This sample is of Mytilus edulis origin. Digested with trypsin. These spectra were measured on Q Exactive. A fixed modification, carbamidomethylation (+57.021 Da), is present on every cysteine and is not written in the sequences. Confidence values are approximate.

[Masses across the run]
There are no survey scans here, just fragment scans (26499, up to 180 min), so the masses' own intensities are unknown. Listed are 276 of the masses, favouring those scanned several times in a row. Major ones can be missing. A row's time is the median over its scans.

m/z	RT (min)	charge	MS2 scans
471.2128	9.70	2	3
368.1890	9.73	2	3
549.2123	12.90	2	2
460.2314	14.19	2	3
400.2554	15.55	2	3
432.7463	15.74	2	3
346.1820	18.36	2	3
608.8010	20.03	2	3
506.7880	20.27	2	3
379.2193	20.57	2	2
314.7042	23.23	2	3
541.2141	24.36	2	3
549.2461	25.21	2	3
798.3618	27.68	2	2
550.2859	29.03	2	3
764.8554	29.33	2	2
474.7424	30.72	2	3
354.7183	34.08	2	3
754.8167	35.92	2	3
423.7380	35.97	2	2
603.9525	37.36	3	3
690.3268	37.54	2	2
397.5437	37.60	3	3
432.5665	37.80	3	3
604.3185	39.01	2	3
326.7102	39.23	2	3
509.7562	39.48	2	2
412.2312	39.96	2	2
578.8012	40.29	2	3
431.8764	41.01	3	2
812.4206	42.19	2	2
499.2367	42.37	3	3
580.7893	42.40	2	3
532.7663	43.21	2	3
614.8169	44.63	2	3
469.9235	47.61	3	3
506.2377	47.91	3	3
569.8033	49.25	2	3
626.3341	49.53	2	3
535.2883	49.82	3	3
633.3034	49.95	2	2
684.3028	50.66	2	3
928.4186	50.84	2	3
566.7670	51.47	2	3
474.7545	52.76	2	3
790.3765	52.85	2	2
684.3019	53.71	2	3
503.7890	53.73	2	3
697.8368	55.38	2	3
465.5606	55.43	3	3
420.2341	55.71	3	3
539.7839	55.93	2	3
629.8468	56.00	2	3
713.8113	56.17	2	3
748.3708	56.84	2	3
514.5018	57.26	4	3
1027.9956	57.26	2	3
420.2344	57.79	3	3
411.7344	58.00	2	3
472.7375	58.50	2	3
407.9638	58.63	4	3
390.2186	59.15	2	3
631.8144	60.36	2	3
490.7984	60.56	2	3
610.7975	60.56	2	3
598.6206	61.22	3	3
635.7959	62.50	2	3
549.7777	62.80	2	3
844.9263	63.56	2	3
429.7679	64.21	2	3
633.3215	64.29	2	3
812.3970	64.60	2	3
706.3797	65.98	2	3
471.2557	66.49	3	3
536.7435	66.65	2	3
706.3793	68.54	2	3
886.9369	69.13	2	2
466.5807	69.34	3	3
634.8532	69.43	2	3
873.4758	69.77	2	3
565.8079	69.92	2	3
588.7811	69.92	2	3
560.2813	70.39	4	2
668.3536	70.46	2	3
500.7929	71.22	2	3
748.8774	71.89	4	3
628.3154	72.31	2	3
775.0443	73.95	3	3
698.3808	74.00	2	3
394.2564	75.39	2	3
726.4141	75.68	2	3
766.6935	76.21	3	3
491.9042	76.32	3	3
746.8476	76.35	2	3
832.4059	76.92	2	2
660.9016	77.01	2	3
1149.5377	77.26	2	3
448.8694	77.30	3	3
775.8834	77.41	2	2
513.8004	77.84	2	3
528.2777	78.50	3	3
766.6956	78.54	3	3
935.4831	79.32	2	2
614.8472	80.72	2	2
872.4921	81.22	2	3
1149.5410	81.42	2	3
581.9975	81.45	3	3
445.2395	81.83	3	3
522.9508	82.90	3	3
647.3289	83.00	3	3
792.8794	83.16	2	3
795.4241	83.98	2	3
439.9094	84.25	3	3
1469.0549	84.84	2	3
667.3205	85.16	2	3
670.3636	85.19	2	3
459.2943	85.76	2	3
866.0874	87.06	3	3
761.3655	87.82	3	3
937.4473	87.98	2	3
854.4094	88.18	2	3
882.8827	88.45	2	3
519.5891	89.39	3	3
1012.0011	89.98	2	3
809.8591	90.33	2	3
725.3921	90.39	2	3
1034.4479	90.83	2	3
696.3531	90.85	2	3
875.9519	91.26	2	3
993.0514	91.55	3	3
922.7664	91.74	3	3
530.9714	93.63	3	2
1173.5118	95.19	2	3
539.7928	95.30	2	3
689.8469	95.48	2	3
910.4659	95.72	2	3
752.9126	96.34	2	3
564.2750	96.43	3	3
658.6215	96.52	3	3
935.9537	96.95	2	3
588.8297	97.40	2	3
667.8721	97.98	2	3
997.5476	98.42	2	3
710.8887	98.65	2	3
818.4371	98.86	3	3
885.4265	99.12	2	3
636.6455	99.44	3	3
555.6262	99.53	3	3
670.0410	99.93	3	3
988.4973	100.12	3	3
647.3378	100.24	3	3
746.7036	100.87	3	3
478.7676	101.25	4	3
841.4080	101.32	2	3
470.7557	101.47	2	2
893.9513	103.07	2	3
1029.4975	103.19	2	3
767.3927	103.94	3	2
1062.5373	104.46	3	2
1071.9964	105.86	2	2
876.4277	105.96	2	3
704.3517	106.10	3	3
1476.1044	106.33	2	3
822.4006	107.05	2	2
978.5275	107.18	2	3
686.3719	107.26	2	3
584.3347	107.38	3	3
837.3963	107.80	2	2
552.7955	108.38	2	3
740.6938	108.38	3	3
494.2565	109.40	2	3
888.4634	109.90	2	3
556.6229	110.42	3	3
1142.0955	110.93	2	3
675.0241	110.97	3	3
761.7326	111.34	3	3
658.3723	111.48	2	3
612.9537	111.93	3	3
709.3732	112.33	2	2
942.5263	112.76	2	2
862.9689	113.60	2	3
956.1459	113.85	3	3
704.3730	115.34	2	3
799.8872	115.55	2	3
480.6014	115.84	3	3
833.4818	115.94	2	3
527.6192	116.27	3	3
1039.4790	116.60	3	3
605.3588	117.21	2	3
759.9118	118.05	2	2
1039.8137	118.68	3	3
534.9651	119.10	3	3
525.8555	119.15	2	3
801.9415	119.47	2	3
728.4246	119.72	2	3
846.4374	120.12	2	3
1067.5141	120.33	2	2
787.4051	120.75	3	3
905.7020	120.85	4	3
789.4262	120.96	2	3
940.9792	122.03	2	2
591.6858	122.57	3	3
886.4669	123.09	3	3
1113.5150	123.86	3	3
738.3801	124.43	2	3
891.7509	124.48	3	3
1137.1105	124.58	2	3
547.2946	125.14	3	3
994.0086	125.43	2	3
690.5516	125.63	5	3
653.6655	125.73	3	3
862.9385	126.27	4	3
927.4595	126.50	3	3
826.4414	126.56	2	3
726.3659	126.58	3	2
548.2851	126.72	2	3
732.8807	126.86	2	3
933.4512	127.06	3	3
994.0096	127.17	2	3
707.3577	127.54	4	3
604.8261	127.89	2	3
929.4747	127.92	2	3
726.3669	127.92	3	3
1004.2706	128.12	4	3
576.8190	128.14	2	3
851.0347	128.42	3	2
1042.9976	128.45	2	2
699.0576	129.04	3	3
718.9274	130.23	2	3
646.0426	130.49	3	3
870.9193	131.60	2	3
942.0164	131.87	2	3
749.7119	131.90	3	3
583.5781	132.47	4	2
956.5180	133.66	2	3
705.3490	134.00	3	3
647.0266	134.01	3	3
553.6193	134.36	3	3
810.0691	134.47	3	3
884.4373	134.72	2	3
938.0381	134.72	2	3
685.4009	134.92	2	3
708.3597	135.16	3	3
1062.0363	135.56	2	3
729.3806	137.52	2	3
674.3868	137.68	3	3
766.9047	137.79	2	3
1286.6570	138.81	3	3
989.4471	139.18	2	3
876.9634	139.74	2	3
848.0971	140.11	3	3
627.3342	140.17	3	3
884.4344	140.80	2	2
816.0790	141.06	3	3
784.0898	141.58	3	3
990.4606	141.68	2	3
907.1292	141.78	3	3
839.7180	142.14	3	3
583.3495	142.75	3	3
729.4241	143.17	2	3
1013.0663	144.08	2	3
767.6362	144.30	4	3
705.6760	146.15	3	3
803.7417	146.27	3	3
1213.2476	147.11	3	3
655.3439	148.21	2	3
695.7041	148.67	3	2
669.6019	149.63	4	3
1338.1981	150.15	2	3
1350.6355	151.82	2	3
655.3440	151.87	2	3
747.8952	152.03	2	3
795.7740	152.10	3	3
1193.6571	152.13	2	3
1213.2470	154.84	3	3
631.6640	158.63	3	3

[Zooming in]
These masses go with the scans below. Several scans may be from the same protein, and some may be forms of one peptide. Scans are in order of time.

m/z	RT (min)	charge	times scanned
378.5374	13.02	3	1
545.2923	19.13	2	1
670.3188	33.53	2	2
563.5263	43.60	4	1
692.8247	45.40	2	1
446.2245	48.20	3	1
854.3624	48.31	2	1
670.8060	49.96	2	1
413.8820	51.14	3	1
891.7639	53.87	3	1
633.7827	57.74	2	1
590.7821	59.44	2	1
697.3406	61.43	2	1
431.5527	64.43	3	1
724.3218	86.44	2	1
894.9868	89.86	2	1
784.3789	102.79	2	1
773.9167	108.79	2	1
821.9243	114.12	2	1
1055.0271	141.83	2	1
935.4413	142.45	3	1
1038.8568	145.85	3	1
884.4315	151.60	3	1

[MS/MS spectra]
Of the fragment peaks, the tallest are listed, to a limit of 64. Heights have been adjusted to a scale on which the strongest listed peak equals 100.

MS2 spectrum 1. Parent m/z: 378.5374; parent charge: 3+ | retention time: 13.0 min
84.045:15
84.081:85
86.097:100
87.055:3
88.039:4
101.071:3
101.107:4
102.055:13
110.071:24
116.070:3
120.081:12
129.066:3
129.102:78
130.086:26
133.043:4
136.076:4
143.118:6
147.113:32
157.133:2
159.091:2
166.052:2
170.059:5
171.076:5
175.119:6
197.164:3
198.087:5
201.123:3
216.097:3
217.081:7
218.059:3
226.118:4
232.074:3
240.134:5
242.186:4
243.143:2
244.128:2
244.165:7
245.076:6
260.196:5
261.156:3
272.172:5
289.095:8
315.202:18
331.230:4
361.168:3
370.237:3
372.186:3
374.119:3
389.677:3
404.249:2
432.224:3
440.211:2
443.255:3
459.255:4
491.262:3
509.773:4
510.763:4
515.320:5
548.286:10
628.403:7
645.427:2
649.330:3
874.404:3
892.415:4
Identified fragments: 147.11 y1, 260.20 y2, 331.23 y3, 491.26 y4, 548.29 y5, 649.33 y6, 892.42 y8, 510.76 y9++, 242.19 b2, 243.14 b4++, 874.40 b8, 129.10 y1-H2O, 130.09 y1-NH3, 289.10 internal GCA, 372.19 internal KNE, 84.05 immonium E-H2O, 84.08 immonium K-NH3, 86.10 immonium L/I, 87.06 immonium N, 101.11 immonium K, 102.06 immonium E, 133.04 immonium C(cam)
Rank 1: IKNETGCAIK [0.99]

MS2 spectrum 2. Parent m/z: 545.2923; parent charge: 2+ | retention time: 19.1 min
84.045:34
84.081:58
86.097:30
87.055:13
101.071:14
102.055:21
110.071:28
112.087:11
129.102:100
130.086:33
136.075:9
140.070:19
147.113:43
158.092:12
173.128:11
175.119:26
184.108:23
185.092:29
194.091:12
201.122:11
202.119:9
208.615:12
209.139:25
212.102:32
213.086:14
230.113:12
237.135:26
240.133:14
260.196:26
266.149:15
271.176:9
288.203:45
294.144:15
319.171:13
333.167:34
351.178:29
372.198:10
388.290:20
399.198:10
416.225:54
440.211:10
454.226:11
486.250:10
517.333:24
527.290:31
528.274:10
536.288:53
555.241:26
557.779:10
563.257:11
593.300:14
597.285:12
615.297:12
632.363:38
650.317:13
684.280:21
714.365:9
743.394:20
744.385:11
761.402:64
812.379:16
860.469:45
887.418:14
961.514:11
Identified fragments: 147.11 y1, 260.20 y2, 388.29 y3, 517.33 y4, 632.36 y5, 761.40 y6, 860.47 y7, 961.51 y8, 230.11 b2, 129.10 y1-H2O, 130.09 y1-NH3, 743.39 y6-H2O, 372.20 y6-H2O++, 212.10 b2-H2O, 213.09 b2-NH3, 440.21 b4-H2O, 555.24 b5-H2O, 684.28 b6-H2O, 812.38 b7-H2O, 101.07 a1, 202.12 a2, 536.29 precursor-H2O++, 84.05 immonium E-H2O, 84.08 immonium K-NH3, 86.10 immonium L/I, 102.06 immonium E
Rank 1: QTVEDEKLK [0.99]

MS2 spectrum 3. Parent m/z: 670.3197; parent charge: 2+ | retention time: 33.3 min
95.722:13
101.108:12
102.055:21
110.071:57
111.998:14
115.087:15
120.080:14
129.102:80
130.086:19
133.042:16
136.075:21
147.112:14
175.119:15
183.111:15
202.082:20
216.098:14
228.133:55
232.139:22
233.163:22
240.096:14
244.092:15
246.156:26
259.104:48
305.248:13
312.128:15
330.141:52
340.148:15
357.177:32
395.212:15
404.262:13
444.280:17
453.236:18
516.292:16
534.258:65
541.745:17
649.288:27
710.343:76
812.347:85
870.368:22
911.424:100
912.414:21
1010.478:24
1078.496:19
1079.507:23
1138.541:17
Identified fragments: 175.12 y1, 232.14 y2, 534.26 y5, 649.29 y6, 812.35 y7, 911.42 y8, 1010.48 y9, 1138.54 y11, 202.08 b2, 259.10 b3, 330.14 b4, 312.13 b4-H2O, 216.10 internal NT, 228.13 internal GAV, 136.08 immonium Y
Rank 1: NSGAVVYDSNTGR [0.90]

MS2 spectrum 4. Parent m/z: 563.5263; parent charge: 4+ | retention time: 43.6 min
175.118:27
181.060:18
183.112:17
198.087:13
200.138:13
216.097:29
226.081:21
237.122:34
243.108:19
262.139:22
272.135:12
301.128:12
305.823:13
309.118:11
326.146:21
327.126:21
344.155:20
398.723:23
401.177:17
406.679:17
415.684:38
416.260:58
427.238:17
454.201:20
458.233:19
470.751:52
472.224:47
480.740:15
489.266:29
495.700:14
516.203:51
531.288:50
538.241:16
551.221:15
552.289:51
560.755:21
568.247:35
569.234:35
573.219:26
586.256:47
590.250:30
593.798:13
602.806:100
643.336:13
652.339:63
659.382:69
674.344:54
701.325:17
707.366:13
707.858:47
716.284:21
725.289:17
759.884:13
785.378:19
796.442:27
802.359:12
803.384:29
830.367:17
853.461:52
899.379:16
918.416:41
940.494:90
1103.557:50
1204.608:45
Identified fragments: 175.12 y1, 416.26 y3, 531.29 y4, 659.38 y5, 796.44 y6, 398.72 y6++, 853.46 y7, 427.24 y7++, 940.49 y8, 470.75 y8++, 1103.56 y9, 1204.61 y10, 602.81 y10++, 652.34 y11++, 759.88 y13++, 243.11 b2, 344.16 b3, 586.26 b5, 918.42 b16++, 593.80 y10-H2O++, 643.34 y11-H2O++, 707.37 y12-H2O++, 707.86 y12-NH3++, 226.08 b2-NH3, 326.15 b3-H2O, 327.13 b3-NH3, 454.20 b4-H2O, 568.25 b5-H2O, 569.23 b5-NH3, 198.09 internal NT-H2O, 216.10 internal NT
Rank 1: QNTQNFSQVTYSGHKDQLR [0.99]

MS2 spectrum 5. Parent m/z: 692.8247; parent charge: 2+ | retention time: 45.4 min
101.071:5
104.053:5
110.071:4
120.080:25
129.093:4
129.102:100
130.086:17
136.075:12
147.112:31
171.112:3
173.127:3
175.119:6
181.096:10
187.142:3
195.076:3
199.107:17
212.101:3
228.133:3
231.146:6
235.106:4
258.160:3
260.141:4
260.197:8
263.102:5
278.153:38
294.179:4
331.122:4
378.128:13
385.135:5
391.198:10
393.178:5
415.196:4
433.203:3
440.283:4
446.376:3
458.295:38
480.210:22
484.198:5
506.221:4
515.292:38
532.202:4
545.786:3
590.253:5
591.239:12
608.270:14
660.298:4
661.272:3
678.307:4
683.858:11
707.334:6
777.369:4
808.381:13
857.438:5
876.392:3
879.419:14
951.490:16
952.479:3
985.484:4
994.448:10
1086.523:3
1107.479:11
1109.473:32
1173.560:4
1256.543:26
Identified fragments: 147.11 y1, 278.15 y2, 393.18 y3, 480.21 y4, 608.27 y5, 707.33 y6, 808.38 y7, 879.42 y8, 994.45 y9, 1109.47 y10, 1256.54 y11, 391.20 b3, 506.22 b4, 678.31 b6, 777.37 b7, 1107.48 b10, 129.10 y1-H2O, 130.09 y1-NH3, 260.14 y2-H2O, 590.25 y5-H2O, 591.24 y5-NH3, 258.16 b2-H2O, 660.30 b6-H2O, 661.27 b6-NH3, 228.13 internal VQ, 235.11 internal FD-CO, 263.10 internal FD, 331.12 internal QSD, 378.13 internal FDD, 101.07 immonium Q, 104.05 immonium M, 120.08 immonium F
Rank 1: KFDDATVQSDMK [0.99]

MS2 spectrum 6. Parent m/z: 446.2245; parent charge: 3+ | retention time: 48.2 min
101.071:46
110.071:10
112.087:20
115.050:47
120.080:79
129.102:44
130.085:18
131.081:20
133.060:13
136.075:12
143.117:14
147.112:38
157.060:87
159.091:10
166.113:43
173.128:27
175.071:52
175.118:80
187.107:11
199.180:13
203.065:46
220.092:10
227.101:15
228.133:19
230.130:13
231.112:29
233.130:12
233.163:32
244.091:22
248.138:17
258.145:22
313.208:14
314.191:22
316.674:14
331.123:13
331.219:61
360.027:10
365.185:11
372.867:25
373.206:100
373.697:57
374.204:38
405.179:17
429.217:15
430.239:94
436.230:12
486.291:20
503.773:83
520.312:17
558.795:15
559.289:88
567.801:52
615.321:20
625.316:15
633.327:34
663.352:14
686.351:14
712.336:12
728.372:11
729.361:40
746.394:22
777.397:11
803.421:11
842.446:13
Identified fragments: 175.12 y1, 331.22 y2, 166.11 y2++, 316.67 y5++, 746.39 y6, 373.70 y6++, 430.24 y7++, 503.77 y8++, 567.80 y9++, 625.32 y10++, 203.07 b2, 331.12 b3, 313.21 y2-H2O, 314.19 y2-NH3, 429.22 y3-NH3, 615.32 y5-NH3, 728.37 y6-H2O, 729.36 y6-NH3, 365.19 y6-NH3++, 842.45 y7-NH3, 558.80 y9-H2O++, 559.29 y9-NH3++, 175.07 a2, 187.11 internal SV, 228.13 internal IN, 244.09 internal DQ, 101.07 immonium Q, 112.09 immonium R-NH3, 120.08 immonium F
Rank 1: SDQFINSVDRR [0.99]

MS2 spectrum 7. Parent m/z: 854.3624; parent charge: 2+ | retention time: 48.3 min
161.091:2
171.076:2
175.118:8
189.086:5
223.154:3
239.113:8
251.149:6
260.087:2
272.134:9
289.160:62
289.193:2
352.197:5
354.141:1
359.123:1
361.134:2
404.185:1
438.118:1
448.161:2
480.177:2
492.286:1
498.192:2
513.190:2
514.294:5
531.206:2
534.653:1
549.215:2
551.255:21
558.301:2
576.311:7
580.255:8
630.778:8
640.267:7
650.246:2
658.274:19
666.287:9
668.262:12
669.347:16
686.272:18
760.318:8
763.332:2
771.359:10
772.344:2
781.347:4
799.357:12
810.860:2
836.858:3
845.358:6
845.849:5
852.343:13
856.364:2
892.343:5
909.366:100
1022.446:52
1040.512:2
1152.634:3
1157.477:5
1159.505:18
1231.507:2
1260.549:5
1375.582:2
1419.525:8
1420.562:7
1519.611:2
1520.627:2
Identified fragments: 175.12 y1, 289.16 y2, 404.19 y3, 551.26 y4, 666.29 y5, 852.34 y7, 909.37 y8, 1022.45 y9, 1159.51 y10, 580.26 y10++, 1260.55 y11, 630.78 y11++, 1375.58 y12, 1519.61 y14, 760.32 y14++, 189.09 b2, 448.16 b5, 549.22 b6, 686.27 b7, 799.36 b8, 856.36 b9, 1157.48 b12, 272.13 y2-NH3, 892.34 y8-NH3, 171.08 b2-H2O, 531.21 b6-H2O, 668.26 b7-H2O, 781.35 b8-H2O, 161.09 a2, 658.27 a7, 771.36 a8, 845.36 precursor-H2O++, 845.85 precursor-NH3++, 223.15 internal HL-CO, 239.11 internal TH, 251.15 internal HL, 260.09 internal SGD, 352.20 internal THL, 354.14 internal DTH, 361.13 internal TSGD, 1520.63 y14 iso1
Rank 1: STSGDTHLGGEDFDNR [0.99]

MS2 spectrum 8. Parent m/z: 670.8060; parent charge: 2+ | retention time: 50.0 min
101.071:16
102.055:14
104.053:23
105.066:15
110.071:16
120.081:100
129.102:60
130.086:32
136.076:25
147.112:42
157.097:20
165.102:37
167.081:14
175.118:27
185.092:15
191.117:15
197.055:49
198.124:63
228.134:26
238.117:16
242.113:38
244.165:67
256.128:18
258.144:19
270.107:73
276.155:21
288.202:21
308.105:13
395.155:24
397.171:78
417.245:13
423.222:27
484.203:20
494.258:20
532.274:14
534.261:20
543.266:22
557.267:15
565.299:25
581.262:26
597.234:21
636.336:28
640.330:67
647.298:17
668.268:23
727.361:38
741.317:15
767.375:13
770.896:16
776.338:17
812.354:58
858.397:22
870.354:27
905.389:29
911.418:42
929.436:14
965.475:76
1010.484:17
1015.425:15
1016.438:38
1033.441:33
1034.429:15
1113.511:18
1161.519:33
Against scan 3, the neutral mass is about 0.97 Da heavier. Shared peaks include that scan's y1, y5, y7, y8 and y9.
Identified fragments: 175.12 y1, 534.26 y5, 812.35 y7, 911.42 y8, 1010.48 y9, 136.08 immonium Y
Rank 1: N[Deamidated]SGAVVYDSNTGR [0.80]

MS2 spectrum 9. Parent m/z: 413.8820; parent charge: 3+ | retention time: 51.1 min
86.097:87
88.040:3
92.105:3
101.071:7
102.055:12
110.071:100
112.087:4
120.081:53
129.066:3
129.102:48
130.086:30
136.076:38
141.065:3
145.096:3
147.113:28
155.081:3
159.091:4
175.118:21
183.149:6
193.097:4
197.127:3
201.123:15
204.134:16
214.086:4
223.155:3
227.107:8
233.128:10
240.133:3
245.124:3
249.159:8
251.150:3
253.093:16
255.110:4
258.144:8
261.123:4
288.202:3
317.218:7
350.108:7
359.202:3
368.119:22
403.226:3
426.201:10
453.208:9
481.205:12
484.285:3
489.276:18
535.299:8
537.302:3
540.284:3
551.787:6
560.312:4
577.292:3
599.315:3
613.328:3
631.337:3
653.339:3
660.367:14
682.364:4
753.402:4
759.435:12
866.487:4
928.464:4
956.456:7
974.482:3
Identified fragments: 147.11 y1, 660.37 y5, 759.44 y6, 551.79 y9++, 253.09 b2, 368.12 b3, 481.21 b4, 426.20 b7++, 129.10 y1-H2O, 130.09 y1-NH3, 258.14 y2-H2O, 350.11 b3-H2O, 453.21 a4, 484.29 internal IVDR, 86.10 immonium L/I, 88.04 immonium D, 102.06 immonium E, 110.07 immonium H, 112.09 immonium R-NH3
Rank 1: HDDIVDRLEK [0.99]

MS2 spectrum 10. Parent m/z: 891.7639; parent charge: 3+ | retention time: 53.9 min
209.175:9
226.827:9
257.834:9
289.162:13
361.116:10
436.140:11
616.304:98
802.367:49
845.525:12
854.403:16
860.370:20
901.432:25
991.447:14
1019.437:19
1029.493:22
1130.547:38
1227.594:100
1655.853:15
Identified fragments: 289.16 y2, 616.30 y5, 802.37 y7, 901.43 y8, 1029.49 y9, 1130.55 y10, 1227.59 y11, 1019.44 b8, 991.45 a8
Rank 1: LPYCNAHYPTTKPTQVADTPENR [0.90]

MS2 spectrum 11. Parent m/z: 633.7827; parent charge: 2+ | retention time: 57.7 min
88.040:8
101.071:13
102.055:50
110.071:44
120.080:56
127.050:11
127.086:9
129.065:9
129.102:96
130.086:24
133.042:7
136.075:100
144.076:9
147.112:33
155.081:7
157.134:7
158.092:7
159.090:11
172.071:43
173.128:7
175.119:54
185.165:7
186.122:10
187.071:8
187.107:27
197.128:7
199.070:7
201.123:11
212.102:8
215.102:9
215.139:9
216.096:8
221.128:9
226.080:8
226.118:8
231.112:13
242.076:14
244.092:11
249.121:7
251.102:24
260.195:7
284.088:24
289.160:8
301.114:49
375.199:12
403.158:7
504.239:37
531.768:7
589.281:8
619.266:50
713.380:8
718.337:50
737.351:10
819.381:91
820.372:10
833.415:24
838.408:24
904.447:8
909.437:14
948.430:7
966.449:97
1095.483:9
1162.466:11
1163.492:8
Identified fragments: 175.12 y1, 375.20 y3, 504.24 y4, 619.27 y5, 718.34 y6, 819.38 y7, 966.45 y8, 1095.48 y9, 172.07 b2, 301.11 b3, 158.09 y1-NH3, 948.43 y8-H2O, 284.09 b3-NH3, 144.08 a2, 173.13 internal TV-CO, 187.07 internal GE, 187.11 internal VD-CO, 201.12 internal TV, 215.10 internal VD, 221.13 internal FT-CO, 231.11 internal FT-H2O, 249.12 internal FT, 88.04 immonium D, 102.06 immonium E, 120.08 immonium F
Rank 1: NGEFTVDEAER [0.99]

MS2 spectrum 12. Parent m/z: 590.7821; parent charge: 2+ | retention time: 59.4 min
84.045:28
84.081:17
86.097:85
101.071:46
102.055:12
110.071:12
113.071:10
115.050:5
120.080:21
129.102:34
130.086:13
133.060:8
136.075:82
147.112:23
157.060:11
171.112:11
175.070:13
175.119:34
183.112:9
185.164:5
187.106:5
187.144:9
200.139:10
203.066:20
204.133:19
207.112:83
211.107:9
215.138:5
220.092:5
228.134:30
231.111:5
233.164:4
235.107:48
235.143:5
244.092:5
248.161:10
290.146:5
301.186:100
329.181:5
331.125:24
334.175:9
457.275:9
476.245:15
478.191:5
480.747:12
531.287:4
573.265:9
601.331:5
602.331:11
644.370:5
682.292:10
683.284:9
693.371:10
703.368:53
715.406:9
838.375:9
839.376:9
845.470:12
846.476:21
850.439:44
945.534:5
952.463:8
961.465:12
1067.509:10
Against scan 6, the neutral mass is about 156.10 Da lighter. Shared peaks include scan 6's b2, b3 and y1.
Identified fragments: 175.12 y1, 290.15 y2, 476.25 y4, 703.37 y6, 850.44 y7, 203.07 b2, 331.13 b3, 478.19 b4, 961.47 y8-NH3, 480.75 y8-H2O++, 573.27 b5-H2O, 175.07 a2, 84.05 immonium Q-NH3, 86.10 immonium L/I, 101.07 immonium Q, 120.08 immonium F
Rank 1: SDQFINSVDR [0.99]

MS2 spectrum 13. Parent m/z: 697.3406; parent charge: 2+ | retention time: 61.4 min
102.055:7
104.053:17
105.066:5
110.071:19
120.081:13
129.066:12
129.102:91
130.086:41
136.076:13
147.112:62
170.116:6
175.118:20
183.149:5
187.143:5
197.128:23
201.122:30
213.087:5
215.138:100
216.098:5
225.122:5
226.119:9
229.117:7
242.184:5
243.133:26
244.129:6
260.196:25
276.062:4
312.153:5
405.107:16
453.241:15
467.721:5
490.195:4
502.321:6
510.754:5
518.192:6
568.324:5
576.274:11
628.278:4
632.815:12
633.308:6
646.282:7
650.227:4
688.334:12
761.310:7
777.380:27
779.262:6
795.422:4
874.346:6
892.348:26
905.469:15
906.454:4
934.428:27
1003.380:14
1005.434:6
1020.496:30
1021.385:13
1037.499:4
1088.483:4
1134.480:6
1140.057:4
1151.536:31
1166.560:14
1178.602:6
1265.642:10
Identified fragments: 147.11 y1, 260.20 y2, 502.32 y4, 777.38 y6, 905.47 y7, 453.24 y7++, 1020.50 y8, 510.75 y8++, 1151.54 y9, 576.27 y9++, 632.82 y10++, 243.13 b2, 892.35 b7, 1021.39 b8, 1134.48 b9, 129.10 y1-H2O, 130.09 y1-NH3, 242.18 y2-H2O, 225.12 b2-H2O, 874.35 b7-H2O, 1003.38 b8-H2O, 102.06 a1, 215.14 a2, 688.33 precursor-H2O++, 244.13 internal DK, 276.06 internal CD, 405.11 internal CDE, 518.19 internal CDEI, 104.05 immonium M
Rank 1: EIMDKCDEIIK [0.99]

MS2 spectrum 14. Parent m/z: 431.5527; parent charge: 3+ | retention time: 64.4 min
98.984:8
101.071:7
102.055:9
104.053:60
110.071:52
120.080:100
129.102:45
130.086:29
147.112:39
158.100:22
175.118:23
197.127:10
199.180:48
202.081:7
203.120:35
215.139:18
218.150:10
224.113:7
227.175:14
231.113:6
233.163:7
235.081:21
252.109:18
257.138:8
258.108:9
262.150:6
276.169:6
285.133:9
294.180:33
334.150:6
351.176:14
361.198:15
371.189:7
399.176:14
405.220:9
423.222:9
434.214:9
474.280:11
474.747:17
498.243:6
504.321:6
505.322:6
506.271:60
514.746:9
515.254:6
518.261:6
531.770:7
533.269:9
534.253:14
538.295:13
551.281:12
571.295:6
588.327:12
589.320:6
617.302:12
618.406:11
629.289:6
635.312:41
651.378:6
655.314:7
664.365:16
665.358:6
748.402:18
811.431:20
Identified fragments: 147.11 y1, 294.18 y2, 423.22 y3, 551.28 y4, 664.37 y5, 811.43 y6, 474.75 y7++, 531.77 y8++, 231.11 b2, 629.29 b5, 129.10 y1-H2O, 130.09 y1-NH3, 276.17 y2-H2O, 533.27 y4-H2O, 534.25 y4-NH3, 203.12 a2, 224.11 internal NH-CO, 252.11 internal NH, 257.14 internal HF-CO, 258.11 internal QE, 285.13 internal HF, 351.18 internal VNH, 371.19 internal IQE, 399.18 internal NHF, 498.24 internal VNHF, 518.26 internal FIQE, 101.07 immonium Q, 102.06 immonium E, 104.05 immonium M, 110.07 immonium H, 120.08 immonium F
Rank 1: MVNHFIQEFK [0.99]

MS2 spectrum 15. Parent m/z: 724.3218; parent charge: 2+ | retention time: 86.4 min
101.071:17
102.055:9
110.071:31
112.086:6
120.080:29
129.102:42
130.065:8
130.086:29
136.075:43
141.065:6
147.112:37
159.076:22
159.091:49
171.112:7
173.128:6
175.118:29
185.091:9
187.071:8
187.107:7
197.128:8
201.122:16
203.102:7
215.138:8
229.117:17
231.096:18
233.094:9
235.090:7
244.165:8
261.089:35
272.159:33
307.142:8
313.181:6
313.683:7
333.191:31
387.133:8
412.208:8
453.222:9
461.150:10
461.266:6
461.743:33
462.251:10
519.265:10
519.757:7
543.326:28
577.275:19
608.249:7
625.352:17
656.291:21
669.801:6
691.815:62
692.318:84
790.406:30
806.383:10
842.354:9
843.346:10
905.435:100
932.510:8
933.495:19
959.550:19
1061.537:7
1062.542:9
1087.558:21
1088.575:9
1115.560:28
Identified fragments: 175.12 y1, 625.35 y4, 231.10 b2, 461.15 b4, 461.27 y3-NH3, 203.10 a2, 691.82 precursor-CH4SO++, 102.06 immonium E, 112.09 immonium R-NH3, 120.08 immonium F, 692.32 precursor-CH4SO++ iso1
Rank 1: TEDDVM[Oxidation]DFFRR picked at isotope +1 [0.45]

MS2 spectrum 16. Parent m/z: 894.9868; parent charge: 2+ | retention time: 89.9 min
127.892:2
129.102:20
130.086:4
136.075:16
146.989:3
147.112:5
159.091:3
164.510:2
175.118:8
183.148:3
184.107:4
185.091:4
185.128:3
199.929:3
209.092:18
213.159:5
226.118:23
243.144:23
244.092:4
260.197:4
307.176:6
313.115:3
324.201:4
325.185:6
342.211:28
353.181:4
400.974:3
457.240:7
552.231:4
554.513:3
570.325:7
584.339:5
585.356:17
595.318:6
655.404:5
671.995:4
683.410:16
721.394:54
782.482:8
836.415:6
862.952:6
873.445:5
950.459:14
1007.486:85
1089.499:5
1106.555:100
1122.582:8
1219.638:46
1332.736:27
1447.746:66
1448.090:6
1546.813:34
Identified fragments: 175.12 y1, 721.39 y7, 836.42 y8, 950.46 y9, 1007.49 y10, 1106.56 y11, 1219.64 y12, 1332.74 y13, 1447.75 y14, 1546.81 y15, 243.14 b2, 342.21 b3, 457.24 b4, 570.33 b5, 683.41 b6, 782.48 b7, 226.12 b2-NH3, 324.20 b3-H2O, 325.19 b3-NH3, 185.13 internal AI, 213.16 internal IV, 244.09 internal DGA
Rank 1: NKVDLIVGNDGAFSAIR [0.99]

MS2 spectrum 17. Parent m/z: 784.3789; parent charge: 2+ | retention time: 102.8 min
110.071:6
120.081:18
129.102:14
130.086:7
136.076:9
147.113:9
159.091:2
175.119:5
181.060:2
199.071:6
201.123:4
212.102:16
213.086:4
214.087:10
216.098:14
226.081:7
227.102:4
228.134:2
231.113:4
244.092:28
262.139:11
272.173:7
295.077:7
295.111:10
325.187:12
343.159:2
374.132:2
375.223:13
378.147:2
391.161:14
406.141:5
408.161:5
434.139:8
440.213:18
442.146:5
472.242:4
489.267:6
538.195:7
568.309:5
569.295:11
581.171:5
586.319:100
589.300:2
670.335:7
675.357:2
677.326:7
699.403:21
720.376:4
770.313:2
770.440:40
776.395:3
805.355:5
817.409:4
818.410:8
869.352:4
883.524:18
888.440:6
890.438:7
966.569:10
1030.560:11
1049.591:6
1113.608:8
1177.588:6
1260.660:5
Identified fragments: 147.11 y1, 262.14 y2, 375.22 y3, 489.27 y4, 586.32 y5, 699.40 y6, 770.44 y7, 883.52 y8, 1030.56 y9, 1177.59 y10, 589.30 y10++, 244.09 b2, 391.16 b3, 538.20 b4, 869.35 b7, 129.10 y1-H2O, 130.09 y1-NH3, 472.24 y4-NH3, 568.31 y5-H2O, 569.30 y5-NH3, 1260.66 y11-CH4SO, 226.08 b2-H2O, 374.13 b3-NH3, 805.36 b7-CH4SO, 216.10 a2, 212.10 internal PN, 228.13 internal NL, 295.08 internal M[Oxidation]M[Oxidation], 295.11 internal FM[Oxidation], 325.19 internal LPN, 343.16 internal NLD, 408.16 internal M[Oxidation]M[Oxidation]I, 440.21 internal PNLD, 442.15 internal FM[Oxidation]M[Oxidation], 120.08 immonium F
Rank 1: NEFM[Oxidation]M[Oxidation]IALPNLDK [0.99]

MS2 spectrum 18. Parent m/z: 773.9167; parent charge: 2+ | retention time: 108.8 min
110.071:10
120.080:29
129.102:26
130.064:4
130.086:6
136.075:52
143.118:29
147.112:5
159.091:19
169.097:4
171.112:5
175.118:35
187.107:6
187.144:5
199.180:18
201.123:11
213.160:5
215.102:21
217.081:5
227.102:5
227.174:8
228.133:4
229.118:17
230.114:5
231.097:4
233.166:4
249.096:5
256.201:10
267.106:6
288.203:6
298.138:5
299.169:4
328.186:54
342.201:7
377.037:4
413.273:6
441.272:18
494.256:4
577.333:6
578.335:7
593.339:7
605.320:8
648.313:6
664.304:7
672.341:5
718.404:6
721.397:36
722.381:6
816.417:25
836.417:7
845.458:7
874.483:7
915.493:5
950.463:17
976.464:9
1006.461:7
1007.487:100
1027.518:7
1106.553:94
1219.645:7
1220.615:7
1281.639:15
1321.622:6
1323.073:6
Relative to scan 16, the neutral mass is about 242.14 Da lighter. The peaks in common include scan 16's y1, y7, y8, y9, y10, y11 and y12. Moved by the same mass: that scan's b4 to 215.10 (b2 here), b5 to 328.19 (b3 here), b6 to 441.27 (b4 here).
Identified fragments: 175.12 y1, 288.20 y2, 593.34 y5, 721.40 y7, 836.42 y8, 950.46 y9, 1007.49 y10, 1106.55 y11, 1219.65 y12, 215.10 b2, 328.19 b3, 441.27 b4, 187.11 a2, 413.27 a4, 199.18 internal LI-CO, 201.12 internal DL-CO, 213.16 internal IV, 227.17 internal LI, 229.12 internal DL, 342.20 internal DLI, 120.08 immonium F
Rank 1: VDLIVGNDGAFSAIR [0.99]

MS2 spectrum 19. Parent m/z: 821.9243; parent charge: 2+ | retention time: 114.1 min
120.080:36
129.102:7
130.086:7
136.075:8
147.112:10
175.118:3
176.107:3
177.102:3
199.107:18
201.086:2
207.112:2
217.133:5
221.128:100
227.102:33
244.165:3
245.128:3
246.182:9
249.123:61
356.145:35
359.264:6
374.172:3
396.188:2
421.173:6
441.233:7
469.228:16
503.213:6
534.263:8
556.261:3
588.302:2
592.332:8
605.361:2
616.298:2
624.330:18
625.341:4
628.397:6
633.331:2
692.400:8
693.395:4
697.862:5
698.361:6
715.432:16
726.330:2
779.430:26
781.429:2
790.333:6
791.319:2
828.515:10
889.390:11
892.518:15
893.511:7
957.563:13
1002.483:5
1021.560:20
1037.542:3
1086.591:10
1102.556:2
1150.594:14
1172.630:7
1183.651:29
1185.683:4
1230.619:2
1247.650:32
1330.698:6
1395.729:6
Identified fragments: 147.11 y1, 246.18 y2, 359.26 y3, 605.36 y5, 692.40 y6, 779.43 y7, 892.52 y8, 1021.56 y9, 1150.59 y10, 1247.65 y11, 624.33 y11++, 697.86 y12++, 249.12 b2, 396.19 b3, 129.10 y1-H2O, 130.09 y1-NH3, 628.40 y6-CH4SO, 715.43 y7-CH4SO, 828.52 y8-CH4SO, 957.56 y9-CH4SO, 1183.65 y11-CH4SO, 1230.62 y11-NH3, 592.33 y11-CH4SO++, 221.13 a2, 199.11 internal PE-CO, 217.13 internal FP-CO, 227.10 internal PE, 245.13 internal FP, 356.15 internal PEE, 374.17 internal FPE, 421.17 internal SSM[Oxidation]V, 469.23 internal PEEI, 503.21 internal FPEE, 556.26 internal PEEIS, 120.08 immonium F, 698.36 y12++ iso1
Rank 1: TFFPEEISSM[Oxidation]VLVK [0.99]

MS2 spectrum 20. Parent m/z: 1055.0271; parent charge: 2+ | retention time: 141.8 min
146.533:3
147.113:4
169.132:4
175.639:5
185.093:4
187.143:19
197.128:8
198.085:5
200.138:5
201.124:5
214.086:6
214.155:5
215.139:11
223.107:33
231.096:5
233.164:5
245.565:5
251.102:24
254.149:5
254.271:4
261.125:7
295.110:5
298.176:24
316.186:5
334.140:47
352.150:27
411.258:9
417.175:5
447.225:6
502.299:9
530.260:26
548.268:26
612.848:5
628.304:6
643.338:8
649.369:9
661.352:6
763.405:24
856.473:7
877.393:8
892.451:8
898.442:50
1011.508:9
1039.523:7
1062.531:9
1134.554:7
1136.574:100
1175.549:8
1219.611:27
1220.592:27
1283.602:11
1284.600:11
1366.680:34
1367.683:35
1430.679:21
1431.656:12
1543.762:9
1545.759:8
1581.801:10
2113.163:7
Identified fragments: 147.11 y1, 502.30 y4, 649.37 y5, 763.41 y6, 892.45 y7, 1039.52 y8, 1136.57 y9, 1283.60 y10, 1430.68 y11, 1543.76 y12, 1011.51 y16++, 251.10 b2, 352.15 b3, 1219.61 y10-CH4SO, 1366.68 y11-CH4SO, 334.14 b3-H2O, 447.23 b4-H2O, 548.27 b5-H2O, 661.35 b6-H2O, 223.11 a2, 187.14 internal TL-CO, 197.13 internal TL-H2O, 215.14 internal TL, 295.11 internal FM[Oxidation], 298.18 internal TLT-H2O, 316.19 internal TLT, 1284.60 y10 iso1, 1367.68 y11-CH4SO iso1
Rank 1: SYTLTLFM[Oxidation]PFENFNQIK [0.90]

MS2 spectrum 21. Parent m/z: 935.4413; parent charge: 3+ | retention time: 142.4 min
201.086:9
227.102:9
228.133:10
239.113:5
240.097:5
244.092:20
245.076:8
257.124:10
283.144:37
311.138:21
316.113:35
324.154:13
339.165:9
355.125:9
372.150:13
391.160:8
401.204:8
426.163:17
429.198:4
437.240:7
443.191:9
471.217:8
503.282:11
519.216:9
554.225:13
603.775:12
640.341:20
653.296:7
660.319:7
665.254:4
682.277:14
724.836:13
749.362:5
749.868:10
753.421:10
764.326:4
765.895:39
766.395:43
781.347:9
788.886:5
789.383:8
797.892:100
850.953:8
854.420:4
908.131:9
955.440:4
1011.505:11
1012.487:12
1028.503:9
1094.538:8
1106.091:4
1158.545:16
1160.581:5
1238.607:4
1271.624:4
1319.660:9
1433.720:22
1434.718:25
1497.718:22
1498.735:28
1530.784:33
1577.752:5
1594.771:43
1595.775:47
Identified fragments: none made
Rank 1: no confident match
Part of the spectrum fits: YFDQQVAEDLPPEIM[Oxidation]EELHNLEK, 3+, precursor 935.11. Ions: 311.14 b2, 426.16 b3, 503.28 y4, 554.23 b4, 640.34 y5, 753.42 y6, 781.35 b6, 1011.51 y8, 1158.55 y9, 1271.62 y10, 1497.72 y12, 1594.77 y13

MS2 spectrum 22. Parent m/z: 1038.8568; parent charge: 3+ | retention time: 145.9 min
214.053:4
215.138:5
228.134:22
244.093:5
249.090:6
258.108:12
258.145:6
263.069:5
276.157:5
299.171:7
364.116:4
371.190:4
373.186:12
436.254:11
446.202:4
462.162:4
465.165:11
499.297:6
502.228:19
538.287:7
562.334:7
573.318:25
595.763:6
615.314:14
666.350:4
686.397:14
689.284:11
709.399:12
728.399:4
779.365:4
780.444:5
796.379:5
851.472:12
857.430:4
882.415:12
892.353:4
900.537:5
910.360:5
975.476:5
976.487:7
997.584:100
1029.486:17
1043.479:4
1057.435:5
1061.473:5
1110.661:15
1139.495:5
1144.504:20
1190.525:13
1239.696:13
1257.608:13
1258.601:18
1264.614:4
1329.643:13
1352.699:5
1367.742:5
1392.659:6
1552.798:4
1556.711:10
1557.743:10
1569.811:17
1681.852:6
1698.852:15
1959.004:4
Identified fragments: 436.25 y4, 573.32 y5, 686.40 y6, 900.54 y8, 997.58 y9, 499.30 y9++, 1110.66 y10, 1239.70 y11, 1367.74 y12, 1569.81 y14, 1698.85 y15, 228.13 b2, 299.17 b3, 689.28 b6, 1061.47 b9, 1190.53 b10, 1552.80 y14-NH3, 1681.85 y15-NH3, 1043.48 b9-H2O, 215.14 internal TL, 244.09 internal QD, 258.11 internal QE, 263.07 internal DM[Oxidation], 371.19 internal QEL, 373.19 internal PFQ, 462.16 internal AQDM[Oxidation], 502.23 internal PFQE, 562.33 internal PTLLH, 615.31 internal PFQEL, 709.40 internal PTLLHF, 728.40 internal PFQELI
Rank 1: VQAQDM[Oxidation]PFQELIESDQEIPTLLHFAAK [0.99]

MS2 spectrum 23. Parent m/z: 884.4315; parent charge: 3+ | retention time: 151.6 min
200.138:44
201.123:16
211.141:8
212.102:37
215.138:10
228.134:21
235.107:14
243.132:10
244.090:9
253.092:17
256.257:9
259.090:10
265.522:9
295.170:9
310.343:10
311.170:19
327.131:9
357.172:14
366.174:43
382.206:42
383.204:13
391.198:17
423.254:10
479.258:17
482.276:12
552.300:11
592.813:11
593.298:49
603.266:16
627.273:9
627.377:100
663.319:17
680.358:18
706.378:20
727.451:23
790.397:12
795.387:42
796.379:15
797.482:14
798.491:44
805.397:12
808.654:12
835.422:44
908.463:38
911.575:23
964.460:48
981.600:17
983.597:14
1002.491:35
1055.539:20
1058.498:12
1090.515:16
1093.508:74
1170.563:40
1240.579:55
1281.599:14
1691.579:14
Identified fragments: 423.25 y3, 552.30 y4, 680.36 y5, 795.39 y6, 908.46 y7, 1055.54 y8, 1170.56 y9, 253.09 b2, 366.17 b3, 479.26 b4, 593.30 b5, 706.38 b6, 835.42 b7, 964.46 b8, 1093.51 b9, 1240.58 b10, 663.32 y5-NH3, 1281.60 y10-NH3, 200.14 internal LN-CO, 215.14 internal IE-CO, 228.13 internal LN, 243.13 internal IE, 244.09 internal QD, 259.09 internal EE, 357.17 internal NIE
Rank 1: DHLLNIEEEFLQDFIDQEYLK [0.99]

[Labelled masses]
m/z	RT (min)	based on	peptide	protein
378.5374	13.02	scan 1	IKNETGCAIK	Vigilin (A0A8S3T7P4)
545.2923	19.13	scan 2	QTVEDEKLK	HSPA1s (A0A8S3UNB4)
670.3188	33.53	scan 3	NSGAVVYDSNTGR	LIM and SH3 domain protein Lasp,LIM zinc-binding domain-containing Nebulette,LIM and SH3 domain protein 1 (A0A8S3SQT2)
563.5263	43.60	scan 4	QNTQNFSQVTYSGHKDQLR	LIM and SH3 domain protein Lasp,LIM zinc-binding domain-containing Nebulette,LIM and SH3 domain protein 1 (A0A8S3SQT2)
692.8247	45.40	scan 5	KFDDATVQSDMK	HSPA1s (A0A8S3UNB4)
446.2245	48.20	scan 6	SDQFINSVDRR	KMO (A0A8S3UJH0)
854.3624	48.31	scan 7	STSGDTHLGGEDFDNR	HSPA1s (A0A8S3UNB4)
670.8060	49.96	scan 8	N[Deamidated]SGAVVYDSNTGR (uncertain)	LIM and SH3 domain protein Lasp,LIM zinc-binding domain-containing Nebulette,LIM and SH3 domain protein 1 (A0A8S3SQT2), if the peptide is right
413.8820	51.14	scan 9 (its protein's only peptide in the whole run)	HDDIVDRLEK	Threonine synthase-like 1 (A0A8S3TTR7) (rests on one peptide)
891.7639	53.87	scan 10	LPYCNAHYPTTKPTQVADTPENR	LIM and SH3 domain protein Lasp,LIM zinc-binding domain-containing Nebulette,LIM and SH3 domain protein 1 (A0A8S3SQT2)
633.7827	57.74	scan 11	NGEFTVDEAER	PIK3AP1 (A0A8S3SNU5)
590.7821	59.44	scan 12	SDQFINSVDR	KMO (A0A8S3UJH0)
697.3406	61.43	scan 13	EIMDKCDEIIK	HSPA1s (A0A8S3UNB4)
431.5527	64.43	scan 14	MVNHFIQEFK	HSPA1s (A0A8S3UNB4)
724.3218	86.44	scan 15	TEDDVM[Oxidation]DFFRR picked at isotope +1 (only a guess)	KMO (A0A8S3UJH0), if the peptide is right
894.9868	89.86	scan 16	NKVDLIVGNDGAFSAIR	KMO (A0A8S3UJH0)
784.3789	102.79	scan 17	NEFM[Oxidation]M[Oxidation]IALPNLDK	KMO (A0A8S3UJH0)
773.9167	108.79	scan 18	VDLIVGNDGAFSAIR	KMO (A0A8S3UJH0)
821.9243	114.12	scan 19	TFFPEEISSM[Oxidation]VLVK	HSPA1s (A0A8S3UNB4)
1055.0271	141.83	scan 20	SYTLTLFM[Oxidation]PFENFNQIK	KMO (A0A8S3UJH0)
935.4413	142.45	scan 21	unknown	-
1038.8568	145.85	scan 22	VQAQDM[Oxidation]PFQELIESDQEIPTLLHFAAK	PIK3AP1 (A0A8S3SNU5)
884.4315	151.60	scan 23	DHLLNIEEEFLQDFIDQEYLK	Vigilin (A0A8S3T7P4)

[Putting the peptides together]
- Scans 1 and 23: 2 peptides of Vigilin (MEDL_42451, A0A8S3T7P4). These scans cover residues 447-456 and 1072-1092 of its 1156 residues.
- Scans 2, 5, 7, 13, 14 and 19: 6 peptides of HSPA1s (MEDL_58909, A0A8S3UNB4). These scans cover residues 247-258, 283-296, 391-416, 721-729 and 739-749 of its 823 residues.
- Scans 3, 4 and 10: 3 peptides of LIM and SH3 domain protein Lasp,LIM zinc-binding domain-containing Nebulette,LIM and SH3 domain protein 1 (MEDL_34503, A0A8S3SQT2). These scans cover residues 50-72, 111-129 and 235-247 of its 354 residues. Scan 8 may belong here too.
- Scans 6, 12, 16, 17, 18 and 20: 6 peptides of KMO (MEDL_57438, A0A8S3UJH0). These scans cover residues 101-111, 145-161 and 207-236 of its 385 residues. Scan 15 may belong here too.
- Scans 11 and 22: 2 peptides of PIK3AP1 (MEDL_35201, A0A8S3SNU5). These scans cover residues 291-317 and 483-493 of its 783 residues.